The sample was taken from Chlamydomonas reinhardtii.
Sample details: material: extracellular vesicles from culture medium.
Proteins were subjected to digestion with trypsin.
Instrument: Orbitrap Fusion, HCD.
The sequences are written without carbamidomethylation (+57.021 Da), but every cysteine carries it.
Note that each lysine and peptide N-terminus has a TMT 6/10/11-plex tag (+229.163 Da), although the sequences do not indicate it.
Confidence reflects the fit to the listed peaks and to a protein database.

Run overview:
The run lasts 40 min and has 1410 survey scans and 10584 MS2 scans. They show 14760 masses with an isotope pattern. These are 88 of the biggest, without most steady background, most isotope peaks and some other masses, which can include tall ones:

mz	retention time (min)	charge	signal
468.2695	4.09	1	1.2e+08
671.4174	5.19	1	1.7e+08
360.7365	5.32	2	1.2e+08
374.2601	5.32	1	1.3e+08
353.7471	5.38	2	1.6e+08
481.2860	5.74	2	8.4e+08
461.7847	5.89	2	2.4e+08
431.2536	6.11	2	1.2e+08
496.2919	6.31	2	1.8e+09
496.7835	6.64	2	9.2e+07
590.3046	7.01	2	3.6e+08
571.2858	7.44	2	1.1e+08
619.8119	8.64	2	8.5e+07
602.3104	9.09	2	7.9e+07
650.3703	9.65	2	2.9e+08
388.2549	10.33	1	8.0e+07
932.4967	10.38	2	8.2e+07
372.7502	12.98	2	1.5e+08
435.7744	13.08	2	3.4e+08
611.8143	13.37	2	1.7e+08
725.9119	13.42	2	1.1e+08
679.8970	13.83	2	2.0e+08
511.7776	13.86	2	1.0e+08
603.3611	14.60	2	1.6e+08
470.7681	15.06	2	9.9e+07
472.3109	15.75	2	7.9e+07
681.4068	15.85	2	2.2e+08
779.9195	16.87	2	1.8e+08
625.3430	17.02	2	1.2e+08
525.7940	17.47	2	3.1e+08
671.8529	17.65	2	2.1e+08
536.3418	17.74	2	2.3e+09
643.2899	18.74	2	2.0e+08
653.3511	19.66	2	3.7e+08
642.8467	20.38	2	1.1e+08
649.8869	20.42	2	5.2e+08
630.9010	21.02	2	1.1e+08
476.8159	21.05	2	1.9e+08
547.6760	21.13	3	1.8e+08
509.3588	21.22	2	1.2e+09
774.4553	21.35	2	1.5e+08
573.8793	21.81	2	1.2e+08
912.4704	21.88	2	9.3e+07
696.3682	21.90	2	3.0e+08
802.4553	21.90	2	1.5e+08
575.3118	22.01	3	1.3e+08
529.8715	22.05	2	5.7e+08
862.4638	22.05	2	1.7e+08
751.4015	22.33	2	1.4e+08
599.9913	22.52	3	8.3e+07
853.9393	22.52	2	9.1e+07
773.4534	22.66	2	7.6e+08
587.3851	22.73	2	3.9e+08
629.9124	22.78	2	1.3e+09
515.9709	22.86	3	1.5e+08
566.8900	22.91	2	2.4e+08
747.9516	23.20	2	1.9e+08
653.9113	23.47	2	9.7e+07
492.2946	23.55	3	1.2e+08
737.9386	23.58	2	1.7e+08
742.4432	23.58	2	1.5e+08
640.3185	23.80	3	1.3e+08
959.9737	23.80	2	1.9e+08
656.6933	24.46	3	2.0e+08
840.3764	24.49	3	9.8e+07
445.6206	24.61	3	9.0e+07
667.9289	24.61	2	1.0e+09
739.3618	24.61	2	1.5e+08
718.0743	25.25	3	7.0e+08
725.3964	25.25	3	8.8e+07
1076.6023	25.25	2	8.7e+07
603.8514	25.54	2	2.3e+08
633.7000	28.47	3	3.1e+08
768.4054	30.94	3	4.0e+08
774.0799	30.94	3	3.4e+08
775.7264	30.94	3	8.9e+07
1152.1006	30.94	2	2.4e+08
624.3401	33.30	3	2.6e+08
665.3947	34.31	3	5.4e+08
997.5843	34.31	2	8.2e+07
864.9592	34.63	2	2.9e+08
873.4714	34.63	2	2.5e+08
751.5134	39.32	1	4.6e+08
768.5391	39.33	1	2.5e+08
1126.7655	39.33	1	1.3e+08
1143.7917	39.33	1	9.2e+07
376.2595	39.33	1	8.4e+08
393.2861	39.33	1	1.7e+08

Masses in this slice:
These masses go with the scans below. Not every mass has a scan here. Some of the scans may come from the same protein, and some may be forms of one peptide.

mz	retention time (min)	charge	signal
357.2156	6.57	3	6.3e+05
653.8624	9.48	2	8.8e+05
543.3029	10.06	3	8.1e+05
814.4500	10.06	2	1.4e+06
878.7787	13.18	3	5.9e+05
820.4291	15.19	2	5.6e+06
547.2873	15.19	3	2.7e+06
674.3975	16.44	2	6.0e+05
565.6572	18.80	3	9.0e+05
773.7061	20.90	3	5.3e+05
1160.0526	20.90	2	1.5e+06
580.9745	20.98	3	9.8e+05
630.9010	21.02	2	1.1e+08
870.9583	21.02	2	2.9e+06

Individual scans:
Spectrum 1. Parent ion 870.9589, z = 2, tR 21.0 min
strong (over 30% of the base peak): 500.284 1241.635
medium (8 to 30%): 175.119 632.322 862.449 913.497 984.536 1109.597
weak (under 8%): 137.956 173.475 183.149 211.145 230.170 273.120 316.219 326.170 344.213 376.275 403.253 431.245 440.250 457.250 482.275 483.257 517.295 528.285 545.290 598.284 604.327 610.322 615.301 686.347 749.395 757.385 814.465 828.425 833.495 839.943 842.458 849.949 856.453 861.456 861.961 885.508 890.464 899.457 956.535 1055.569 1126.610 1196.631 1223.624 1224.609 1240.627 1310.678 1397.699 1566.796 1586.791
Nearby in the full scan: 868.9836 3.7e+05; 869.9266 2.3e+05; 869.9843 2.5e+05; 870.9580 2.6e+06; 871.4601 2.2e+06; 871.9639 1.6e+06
Shortlist: {"NSNSPLAAAADPLDR": 0.99}
Protein: Uncharacterized protein (CHLRE_14g630847v5, A8IUU3)
Marked peaks: y1 at 175.12, int. PL-CO at 183.15, int. PL at 211.15, tag ion at 230.17, y2-NH3 at 273.12, a1 at 316.22, int. DPL at 326.17, b1 at 344.21, a2 at 403.25, b2 at 431.25, y4-H2O at 482.28, y4-NH3 at 483.26, y4 at 500.28, a3 at 517.30, b3 at 545.29, y5-NH3 at 598.28, a4 at 604.33, b4 at 632.32, y6 at 686.35, y7 at 757.39, a6 at 814.47, y8 at 828.43, b6 at 842.46, precursor-H2O++ at 861.96, precursor-NH3++ at 862.45, y9 at 899.46, b7 at 913.50, a8 at 956.54, b8 at 984.54, b9 at 1055.57, y11 at 1109.60, b10 at 1126.61, y12 at 1196.63, b11-H2O at 1223.62, b11-NH3 at 1224.61, b11 at 1241.64, y13 at 1310.68, y14 at 1397.70, b14 at 1566.80

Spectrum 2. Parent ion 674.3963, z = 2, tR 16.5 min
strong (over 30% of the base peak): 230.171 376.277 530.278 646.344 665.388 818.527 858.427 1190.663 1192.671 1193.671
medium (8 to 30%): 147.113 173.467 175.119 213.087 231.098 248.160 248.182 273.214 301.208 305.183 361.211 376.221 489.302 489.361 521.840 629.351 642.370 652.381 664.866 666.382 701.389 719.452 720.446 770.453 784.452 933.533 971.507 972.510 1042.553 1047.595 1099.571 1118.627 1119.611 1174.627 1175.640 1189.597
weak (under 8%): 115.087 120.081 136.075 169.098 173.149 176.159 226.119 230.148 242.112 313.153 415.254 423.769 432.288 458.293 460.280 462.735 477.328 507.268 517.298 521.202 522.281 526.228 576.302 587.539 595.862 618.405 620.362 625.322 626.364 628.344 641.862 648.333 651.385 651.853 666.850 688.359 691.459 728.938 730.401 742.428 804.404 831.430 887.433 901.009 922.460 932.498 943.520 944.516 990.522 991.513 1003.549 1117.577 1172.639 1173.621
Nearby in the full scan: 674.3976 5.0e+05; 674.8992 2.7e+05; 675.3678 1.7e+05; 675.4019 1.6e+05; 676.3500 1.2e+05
Shortlist: {"ANDVTELK": 0.99}
Protein: Uncharacterized protein (CHLRE_14g630847v5, A8IUU3)
Marked peaks: tag ion at 230.17, a1 at 273.21, b1 at 301.21, y1 at 376.28, b2 at 415.25, y2 at 489.36, b3 at 530.28, y3 at 618.41, b4 at 629.35, precursor-H2O++ at 665.39, y4 at 719.45, b5 at 730.40, y5 at 818.53, y6 at 933.53, b7 at 972.51, y7 at 1047.60

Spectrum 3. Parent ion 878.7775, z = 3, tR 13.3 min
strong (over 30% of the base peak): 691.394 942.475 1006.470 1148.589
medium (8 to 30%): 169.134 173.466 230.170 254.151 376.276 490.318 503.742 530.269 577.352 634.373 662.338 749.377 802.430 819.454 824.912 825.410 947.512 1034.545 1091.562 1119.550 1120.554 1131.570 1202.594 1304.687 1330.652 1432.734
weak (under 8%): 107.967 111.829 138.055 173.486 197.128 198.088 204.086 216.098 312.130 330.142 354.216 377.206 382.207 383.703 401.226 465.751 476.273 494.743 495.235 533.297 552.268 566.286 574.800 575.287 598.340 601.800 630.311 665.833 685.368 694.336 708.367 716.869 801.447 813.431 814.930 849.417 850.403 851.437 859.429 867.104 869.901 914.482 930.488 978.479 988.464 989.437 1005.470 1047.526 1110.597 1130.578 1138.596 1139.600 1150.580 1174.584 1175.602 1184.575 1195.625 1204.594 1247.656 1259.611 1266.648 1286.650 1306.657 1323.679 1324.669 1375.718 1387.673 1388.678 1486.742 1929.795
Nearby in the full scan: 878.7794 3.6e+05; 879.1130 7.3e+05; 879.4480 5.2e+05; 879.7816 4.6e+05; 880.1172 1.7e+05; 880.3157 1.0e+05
Shortlist: {"M(+15.99)VGESQEPVGAGVGGSQQGGSNK": 0.99}
Protein: Clp R domain-containing protein (CHLRE_43g760497v5, A0A2K3CMT5)
Marked peaks: int. PV-CO at 169.13, int. PV at 197.13, int. SQ-H2O at 198.09, int. SQ at 216.10, tag ion at 230.17, int. PVG at 254.15, int. GGSQ at 330.14, y1 at 376.28, b1 at 377.21, int. PVGAG at 382.21, y6-H2O++ at 401.23, y7-NH3++ at 465.75, b2 at 476.27, y2 at 490.32, b3 at 533.30, y10-NH3++ at 566.29, y10++ at 574.80, y3 at 577.35, b4-CH4SO at 598.34, y4 at 634.37, b4 at 662.34, b5-CH4SO at 685.37, y5 at 691.39, y14++ at 716.87, b5 at 749.38, y6-H2O at 801.45, y6-NH3 at 802.43, b6-CH4SO at 813.43, y16++ at 814.93, y6 at 819.45, y7-NH3 at 930.49, b7-CH4SO at 942.48, y7 at 947.51, y19-NH3++ at 978.48, b7-H2O at 988.46, b7-NH3 at 989.44, b7 at 1006.47, y8 at 1034.55, y9 at 1091.56, y22-H2O++ at 1120.55, y10-H2O at 1130.58, y10-NH3 at 1131.57, b9-CH4SO at 1138.60, b9-CH4SO M+1 at 1139.60, y10 at 1148.59, b9-H2O at 1184.58, b9 at 1202.59, y11 at 1247.66, b10 at 1259.61, b11-CH4SO at 1266.65, y12 at 1304.69, b12-CH4SO at 1323.68, b11 at 1330.65, y13 at 1375.72, b12 at 1387.67, b12 M+1 at 1388.68, y14 at 1432.73, b13 at 1486.74

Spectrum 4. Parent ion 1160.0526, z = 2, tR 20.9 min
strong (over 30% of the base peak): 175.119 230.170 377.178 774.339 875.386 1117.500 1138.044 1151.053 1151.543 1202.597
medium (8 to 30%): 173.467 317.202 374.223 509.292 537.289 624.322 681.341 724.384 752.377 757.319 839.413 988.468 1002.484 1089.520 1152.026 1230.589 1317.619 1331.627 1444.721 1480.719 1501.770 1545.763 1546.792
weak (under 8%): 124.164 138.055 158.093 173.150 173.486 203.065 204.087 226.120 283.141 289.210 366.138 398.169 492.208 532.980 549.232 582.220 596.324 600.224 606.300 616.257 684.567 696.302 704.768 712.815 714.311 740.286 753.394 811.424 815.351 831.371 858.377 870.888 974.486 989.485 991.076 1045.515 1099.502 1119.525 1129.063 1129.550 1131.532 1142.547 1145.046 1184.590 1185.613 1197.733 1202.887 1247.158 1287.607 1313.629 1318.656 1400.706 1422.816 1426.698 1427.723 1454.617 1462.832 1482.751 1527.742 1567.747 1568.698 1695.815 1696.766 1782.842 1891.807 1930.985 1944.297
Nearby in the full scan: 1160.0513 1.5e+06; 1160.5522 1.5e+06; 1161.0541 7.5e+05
Shortlist: {"SGYSGASYDITLTPQGDSDR": 0.99}
Protein: Hydroxyproline-rich glycoprotein (CHLRE_02g089450v5, A0A2K3E152)
Marked peaks: y1-NH3 at 158.09, y1 at 175.12, int. DS at 203.07, int. PQ at 226.12, tag ion at 230.17, int. PQG at 283.14, a1 at 289.21, b1 at 317.20, b2 at 374.22, y3 at 377.18, int. PQGD at 398.17, y4 at 492.21, a3 at 509.29, b3 at 537.29, y5 at 549.23, a4 at 596.32, int. PQGDSD at 600.22, b4-H2O at 606.30, b4 at 624.32, b5 at 681.34, a6 at 724.38, b6 at 752.38, y7-NH3 at 757.32, y7 at 774.34, b7 at 839.41, y8 at 875.39, a8 at 974.49, y9 at 988.47, b8 at 1002.48, y10 at 1089.52, b9-H2O at 1099.50, b9 at 1117.50, precursor-H2O++ at 1151.05, precursor-NH3++ at 1151.54, y11-H2O at 1184.59, y11 at 1202.60, b10 at 1230.59, b11-H2O at 1313.63, y12 at 1317.62, b11 at 1331.63, b12-H2O at 1426.70, b12 at 1444.72, y13 at 1480.72, b13-H2O at 1527.74, b13 at 1545.76, y14 at 1567.75, y16 at 1695.82, y17 at 1782.84

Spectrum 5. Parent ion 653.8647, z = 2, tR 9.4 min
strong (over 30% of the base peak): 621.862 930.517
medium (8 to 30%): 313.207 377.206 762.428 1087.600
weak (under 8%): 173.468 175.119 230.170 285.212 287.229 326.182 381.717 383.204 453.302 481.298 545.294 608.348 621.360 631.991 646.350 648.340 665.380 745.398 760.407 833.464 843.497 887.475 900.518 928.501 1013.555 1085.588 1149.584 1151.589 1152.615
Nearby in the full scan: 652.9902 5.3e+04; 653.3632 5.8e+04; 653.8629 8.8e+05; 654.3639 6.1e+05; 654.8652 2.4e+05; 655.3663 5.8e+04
Shortlist: {"M(+15.99)PAPPPAGPAR": 0.99}
Protein: Polycystin cation channel PKD1/PKD2 domain-containing protein (CHLRE_13g569550v5, A0A2K3CZJ6)
Marked peaks: y1 at 175.12, tag ion at 230.17, y3-NH3 at 326.18, b1 at 377.21, y8++ at 381.72, y4-NH3 at 383.20, b3-CH4SO at 481.30, b3 at 545.29, precursor-CH4SO++ at 621.86, y7 at 665.38, y8-NH3 at 745.40, y8 at 762.43, y9 at 833.46, b7-CH4SO at 843.50, b8-CH4SO at 900.52, y10 at 930.52

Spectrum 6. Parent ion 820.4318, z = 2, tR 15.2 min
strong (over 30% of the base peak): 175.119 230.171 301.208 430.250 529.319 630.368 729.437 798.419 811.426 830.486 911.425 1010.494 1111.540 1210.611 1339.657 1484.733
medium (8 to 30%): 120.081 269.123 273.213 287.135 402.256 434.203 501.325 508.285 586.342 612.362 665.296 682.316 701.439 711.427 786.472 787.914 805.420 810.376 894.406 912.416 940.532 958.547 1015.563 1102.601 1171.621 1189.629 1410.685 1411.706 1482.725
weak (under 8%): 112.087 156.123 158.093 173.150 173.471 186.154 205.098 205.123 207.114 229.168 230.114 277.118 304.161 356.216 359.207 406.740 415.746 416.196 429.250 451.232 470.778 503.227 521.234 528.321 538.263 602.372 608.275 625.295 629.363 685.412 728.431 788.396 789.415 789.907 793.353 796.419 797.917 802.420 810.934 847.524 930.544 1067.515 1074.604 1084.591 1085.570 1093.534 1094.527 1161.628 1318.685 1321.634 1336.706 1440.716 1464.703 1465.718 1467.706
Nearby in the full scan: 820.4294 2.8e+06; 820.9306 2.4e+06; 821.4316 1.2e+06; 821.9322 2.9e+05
Shortlist: {"AEVTVTQGSSFER": 0.99}
Protein: Polycystin cation channel PKD1/PKD2 domain-containing protein (CHLRE_13g569550v5, A0A2K3CZJ6)
Marked peaks: immonium R-NH3 at 112.09, immonium F at 120.08, y1-NH3 at 158.09, y1 at 175.12, int. TQ at 230.11, tag ion at 230.17, a1 at 273.21, int. FE at 277.12, y2-NH3 at 287.14, b1 at 301.21, y2 at 304.16, a2 at 402.26, b2 at 430.25, y3-NH3 at 434.20, y3 at 451.23, a3 at 501.33, y4-NH3 at 521.23, b3 at 529.32, y4 at 538.26, a4 at 602.37, y5-NH3 at 608.28, b4-H2O at 612.36, y5 at 625.30, b4 at 630.37, y6-NH3 at 665.30, y6 at 682.32, a5 at 701.44, b5-H2O at 711.43, b5 at 729.44, y7-NH3 at 793.35, y7 at 810.38, precursor-H2O++ at 811.43, b6 at 830.49, y8-NH3 at 894.41, y8 at 911.43, a7 at 930.54, b7-H2O at 940.53, b7 at 958.55, y9 at 1010.49, b8 at 1015.56, a9 at 1074.60, b9-H2O at 1084.59, b9-NH3 at 1085.57, y10-H2O at 1093.53, b9 at 1102.60, y10 at 1111.54, a10 at 1161.63, b10-H2O at 1171.62, b10 at 1189.63, y11 at 1210.61, b11-H2O at 1318.69, y12-H2O at 1321.63, b11 at 1336.71, y12 at 1339.66

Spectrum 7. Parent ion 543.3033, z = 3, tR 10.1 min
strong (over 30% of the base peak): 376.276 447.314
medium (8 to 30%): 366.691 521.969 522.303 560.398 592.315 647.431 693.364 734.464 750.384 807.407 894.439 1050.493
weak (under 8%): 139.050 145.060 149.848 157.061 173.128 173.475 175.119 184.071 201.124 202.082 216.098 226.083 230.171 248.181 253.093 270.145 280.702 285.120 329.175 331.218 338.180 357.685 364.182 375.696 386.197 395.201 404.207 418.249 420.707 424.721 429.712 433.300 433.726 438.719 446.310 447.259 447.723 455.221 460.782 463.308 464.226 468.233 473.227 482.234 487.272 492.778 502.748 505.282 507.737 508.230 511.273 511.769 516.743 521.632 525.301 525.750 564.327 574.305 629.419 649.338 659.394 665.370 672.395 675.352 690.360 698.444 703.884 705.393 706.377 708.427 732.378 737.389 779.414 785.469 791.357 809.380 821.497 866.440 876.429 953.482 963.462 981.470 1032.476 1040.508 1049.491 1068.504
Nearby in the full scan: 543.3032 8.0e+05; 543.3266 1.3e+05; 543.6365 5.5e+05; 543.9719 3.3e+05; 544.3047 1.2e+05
Shortlist: {"TSSSTGGSSSLAK": 0.99}
Protein: folate gamma-glutamyl hydrolase (CHLRE_06g275050v5, A8HVE0)
Marked peaks: int. GS at 145.06, int. SL-CO at 173.13, int. GGS-H2O at 184.07, int. SL at 201.12, int. GGS at 202.08, int. TGG at 216.10, tag ion at 230.17, y3++ at 280.70, b1 at 331.22, y1 at 376.28, b2 at 418.25, y2 at 447.31, b3-H2O at 487.27, b3 at 505.28, y3 at 560.40, b4-H2O at 574.31, b4 at 592.32, y4-H2O at 629.42, y4 at 647.43, y12++ at 649.34, a5 at 665.37, b5-H2O at 675.35, b5 at 693.36, b6-H2O at 732.38, y5 at 734.46, b6 at 750.38, a7 at 779.41, b7 at 807.41, y6 at 821.50, a8 at 866.44, b8-H2O at 876.43, b8 at 894.44, a9 at 953.48, b9-H2O at 963.46, b9 at 981.47, a10 at 1040.51, b10-H2O at 1050.49, b10 at 1068.50

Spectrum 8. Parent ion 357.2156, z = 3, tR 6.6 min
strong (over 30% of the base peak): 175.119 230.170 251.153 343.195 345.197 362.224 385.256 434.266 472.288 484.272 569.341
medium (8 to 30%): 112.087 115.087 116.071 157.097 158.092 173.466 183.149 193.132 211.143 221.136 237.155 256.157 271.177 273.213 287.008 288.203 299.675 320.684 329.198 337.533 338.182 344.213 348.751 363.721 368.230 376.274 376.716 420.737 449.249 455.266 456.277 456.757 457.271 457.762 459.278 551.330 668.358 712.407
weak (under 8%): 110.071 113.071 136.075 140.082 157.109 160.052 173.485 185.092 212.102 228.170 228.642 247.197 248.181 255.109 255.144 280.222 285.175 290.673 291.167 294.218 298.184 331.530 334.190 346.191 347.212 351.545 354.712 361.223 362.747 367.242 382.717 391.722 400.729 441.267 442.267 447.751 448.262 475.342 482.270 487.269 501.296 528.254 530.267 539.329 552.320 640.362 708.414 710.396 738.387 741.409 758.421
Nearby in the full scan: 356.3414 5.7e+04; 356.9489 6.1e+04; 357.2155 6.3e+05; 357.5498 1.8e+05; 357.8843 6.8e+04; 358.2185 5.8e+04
Shortlist: {"DRPSPLR": 0.99}
Protein: Polycystin cation channel PKD1/PKD2 domain-containing protein (CHLRE_13g569550v5, A0A2K3CZJ6)
Marked peaks: immonium R-NH3 at 112.09, int. PS-CO at 157.10, y1-H2O at 157.11, y1-NH3 at 158.09, y1 at 175.12, int. PL-CO at 183.15, int. PS at 185.09, y3++ at 193.13, int. PL at 211.14, tag ion at 230.17, b2++ at 251.15, y2-NH3 at 271.18, y5++ at 285.18, y2 at 288.20, b3-H2O++ at 290.67, b3-NH3++ at 291.17, b4-H2O++ at 334.19, b4++ at 343.20, b1 at 345.20, y6-NH3++ at 354.71, y3-NH3 at 368.23, b5-H2O++ at 382.72, y3 at 385.26, b5++ at 391.72, b6++ at 448.26, y4-NH3 at 455.27, y4 at 472.29, b2-NH3 at 484.27, b2 at 501.30, y5-H2O at 551.33, y5 at 569.34, b4-NH3 at 668.36, y6-NH3 at 708.41

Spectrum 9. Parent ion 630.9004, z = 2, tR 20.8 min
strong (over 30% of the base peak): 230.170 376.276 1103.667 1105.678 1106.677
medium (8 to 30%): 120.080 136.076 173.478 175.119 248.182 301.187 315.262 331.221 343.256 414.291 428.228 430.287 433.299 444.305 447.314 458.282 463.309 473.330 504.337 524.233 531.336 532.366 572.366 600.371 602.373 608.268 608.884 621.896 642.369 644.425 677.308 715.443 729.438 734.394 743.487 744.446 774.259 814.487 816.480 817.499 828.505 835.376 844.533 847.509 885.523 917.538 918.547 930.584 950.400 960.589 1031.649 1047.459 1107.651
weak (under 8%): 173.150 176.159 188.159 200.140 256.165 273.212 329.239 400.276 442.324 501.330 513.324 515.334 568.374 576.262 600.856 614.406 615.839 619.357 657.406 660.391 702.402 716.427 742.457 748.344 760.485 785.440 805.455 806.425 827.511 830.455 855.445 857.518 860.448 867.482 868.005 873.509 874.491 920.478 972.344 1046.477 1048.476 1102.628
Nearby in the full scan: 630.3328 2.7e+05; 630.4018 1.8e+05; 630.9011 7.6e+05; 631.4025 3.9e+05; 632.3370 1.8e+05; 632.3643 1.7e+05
Shortlist: {"ALSEVVGK": 0.65, "something else": 0.35}
Protein: Uncharacterized protein (CHLRE_12g535950v5, A8IVJ7), if the peptide is right
Marked peaks: tag ion at 230.17, a1 at 273.21, y1 at 376.28, b2 at 414.29, y2 at 433.30, a3 at 473.33, b3 at 501.33, y3-NH3 at 515.33, y3 at 532.37, y4-NH3 at 614.41, precursor-H2O++ at 621.90, b5 at 729.44, y5-H2O at 742.46, y5 at 760.49, b6 at 828.51, y6 at 847.51, b7 at 885.52, y7 at 960.59

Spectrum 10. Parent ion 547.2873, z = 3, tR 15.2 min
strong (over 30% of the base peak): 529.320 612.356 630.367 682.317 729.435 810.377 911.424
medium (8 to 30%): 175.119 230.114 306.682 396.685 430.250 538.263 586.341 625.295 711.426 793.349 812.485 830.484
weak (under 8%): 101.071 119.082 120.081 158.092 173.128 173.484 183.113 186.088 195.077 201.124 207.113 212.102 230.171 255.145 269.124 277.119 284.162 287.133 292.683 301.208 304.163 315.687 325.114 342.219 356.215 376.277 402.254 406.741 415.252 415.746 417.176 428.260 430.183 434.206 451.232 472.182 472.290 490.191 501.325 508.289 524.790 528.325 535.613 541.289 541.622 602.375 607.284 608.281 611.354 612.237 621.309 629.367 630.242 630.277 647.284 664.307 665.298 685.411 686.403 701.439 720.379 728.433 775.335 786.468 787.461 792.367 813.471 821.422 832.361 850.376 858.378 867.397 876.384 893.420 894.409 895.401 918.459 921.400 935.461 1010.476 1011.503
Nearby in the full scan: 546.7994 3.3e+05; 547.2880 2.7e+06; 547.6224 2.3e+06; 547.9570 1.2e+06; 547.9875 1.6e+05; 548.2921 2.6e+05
Same neutral mass as scan 6, at another charge and at about the same time. Recurring here: that scan's y1, y2, y3, y4, y5, y6, y7 and y8.
Shortlist: {"AEVTVTQGSSFER": 0.99}
Protein: Polycystin cation channel PKD1/PKD2 domain-containing protein (CHLRE_13g569550v5, A0A2K3CZJ6)
Marked peaks: immonium Q at 101.07, immonium F at 120.08, y1-NH3 at 158.09, int. VT-CO at 173.13, y1 at 175.12, int. VT-H2O at 183.11, int. QG at 186.09, int. VT at 201.12, int. TQ-H2O at 212.10, int. TQ at 230.11, tag ion at 230.17, int. FE at 277.12, y2-NH3 at 287.13, b1 at 301.21, y2 at 304.16, y7-H2O++ at 396.69, a2 at 402.25, b2 at 430.25, y3-NH3 at 434.21, y3 at 451.23, a3 at 501.33, b3 at 529.32, y4 at 538.26, precursor-H2O+++ at 541.29, precursor-H2O+++ M+1 at 541.62, a4 at 602.38, y5-H2O at 607.28, b4-H2O at 612.36, y5 at 625.30, b4 at 630.37, y6-H2O at 664.31, y6 at 682.32, a5 at 701.44, b5-H2O at 711.43, b5 at 729.44, y7-H2O at 792.37, y7-NH3 at 793.35, y7 at 810.38, b6 at 830.48, y8-H2O at 893.42, y8 at 911.42

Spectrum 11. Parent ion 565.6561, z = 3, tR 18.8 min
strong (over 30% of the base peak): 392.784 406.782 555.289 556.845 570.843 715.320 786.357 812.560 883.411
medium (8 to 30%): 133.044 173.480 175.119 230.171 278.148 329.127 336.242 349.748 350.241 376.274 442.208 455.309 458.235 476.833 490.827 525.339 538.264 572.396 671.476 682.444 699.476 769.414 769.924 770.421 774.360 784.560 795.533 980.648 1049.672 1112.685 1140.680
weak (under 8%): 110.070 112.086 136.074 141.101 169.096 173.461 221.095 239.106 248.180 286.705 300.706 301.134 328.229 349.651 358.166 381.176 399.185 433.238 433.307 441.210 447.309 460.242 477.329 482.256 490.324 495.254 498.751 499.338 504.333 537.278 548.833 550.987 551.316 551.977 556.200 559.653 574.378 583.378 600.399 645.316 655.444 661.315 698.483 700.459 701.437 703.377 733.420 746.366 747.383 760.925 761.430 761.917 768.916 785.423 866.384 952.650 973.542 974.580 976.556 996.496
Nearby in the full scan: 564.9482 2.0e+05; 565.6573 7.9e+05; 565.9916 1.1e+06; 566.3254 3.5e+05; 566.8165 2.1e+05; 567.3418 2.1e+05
Shortlist: {"RLTVLPACPPGER": 0.99}
Protein: Polycystin cation channel PKD1/PKD2 domain-containing protein (CHLRE_13g569550v5, A0A2K3CZJ6)
Marked peaks: immonium R-NH3 at 112.09, immonium C(cam) at 133.04, int. PA-CO at 141.10, int. PA at 169.10, y1 at 175.12, tag ion at 230.17, y5++ at 278.15, b3++ at 300.71, int. PAC at 329.13, y6-NH3++ at 349.65, b4++ at 350.24, y6++ at 358.17, int. PPGE at 381.18, b5++ at 406.78, y4-NH3 at 441.21, y8++ at 442.21, b6++ at 455.31, y4 at 458.24, b7++ at 490.83, y9++ at 498.75, y5-H2O at 537.28, y5-NH3 at 538.26, y5 at 555.29, precursor-H2O+++ at 559.65, b8++ at 570.84, b3-NH3 at 583.38, b3 at 600.40, a4 at 671.48, b4-NH3 at 682.44, b4 at 699.48, y6 at 715.32, b12++ at 760.93, b12++ M+1 at 761.43, a5 at 784.56, y7 at 786.36, b5-NH3 at 795.53, b5 at 812.56, y8-NH3 at 866.38, y8 at 883.41, a7 at 952.65, b7 at 980.65, y9 at 996.50, a8 at 1112.69, b8 at 1140.68

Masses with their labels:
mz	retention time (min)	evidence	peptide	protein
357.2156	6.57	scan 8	DRPSPLR	Polycystin cation channel PKD1/PKD2 domain-containing protein (A0A2K3CZJ6)
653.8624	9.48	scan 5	M(+15.99)PAPPPAGPAR	Polycystin cation channel PKD1/PKD2 domain-containing protein (A0A2K3CZJ6)
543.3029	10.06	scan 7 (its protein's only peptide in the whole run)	TSSSTGGSSSLAK	folate gamma-glutamyl hydrolase (A8HVE0) (rests on one peptide)
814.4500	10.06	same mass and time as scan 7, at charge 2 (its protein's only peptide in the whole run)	TSSSTGGSSSLAK	folate gamma-glutamyl hydrolase (A8HVE0) (rests on one peptide)
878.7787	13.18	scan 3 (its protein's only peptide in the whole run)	M(+15.99)VGESQEPVGAGVGGSQQGGSNK	Clp R domain-containing protein (A0A2K3CMT5) (rests on one peptide)
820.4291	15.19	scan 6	AEVTVTQGSSFER	Polycystin cation channel PKD1/PKD2 domain-containing protein (A0A2K3CZJ6)
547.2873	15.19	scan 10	AEVTVTQGSSFER	Polycystin cation channel PKD1/PKD2 domain-containing protein (A0A2K3CZJ6)
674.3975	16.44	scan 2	ANDVTELK	Uncharacterized protein (A8IUU3)
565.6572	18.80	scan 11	RLTVLPACPPGER	Polycystin cation channel PKD1/PKD2 domain-containing protein (A0A2K3CZJ6)
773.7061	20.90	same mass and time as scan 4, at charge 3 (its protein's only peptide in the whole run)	SGYSGASYDITLTPQGDSDR	Hydroxyproline-rich glycoprotein (A0A2K3E152) (rests on one peptide)
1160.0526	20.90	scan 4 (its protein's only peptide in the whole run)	SGYSGASYDITLTPQGDSDR	Hydroxyproline-rich glycoprotein (A0A2K3E152) (rests on one peptide)
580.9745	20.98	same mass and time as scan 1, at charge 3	NSNSPLAAAADPLDR	Uncharacterized protein (A8IUU3)
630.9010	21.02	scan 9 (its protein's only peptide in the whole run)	ALSEVVGK (uncertain)	Uncharacterized protein (A8IVJ7), if the peptide is right (rests on one peptide)
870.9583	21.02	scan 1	NSNSPLAAAADPLDR	Uncharacterized protein (A8IUU3)

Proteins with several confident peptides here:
- Scans 1 and 2: 2 peptides of Uncharacterized protein (CHLRE_14g630847v5, A8IUU3). These scans cover residues 114-128 and 381-388 of its 399 residues.
- Scans 5, 6, 8, 10 and 11: 4 peptides of Polycystin cation channel PKD1/PKD2 domain-containing protein (CHLRE_13g569550v5, A0A2K3CZJ6). These scans cover residues 1712-1724, 1806-1818, 4209-4215 and 4233-4243 of its 4408 residues.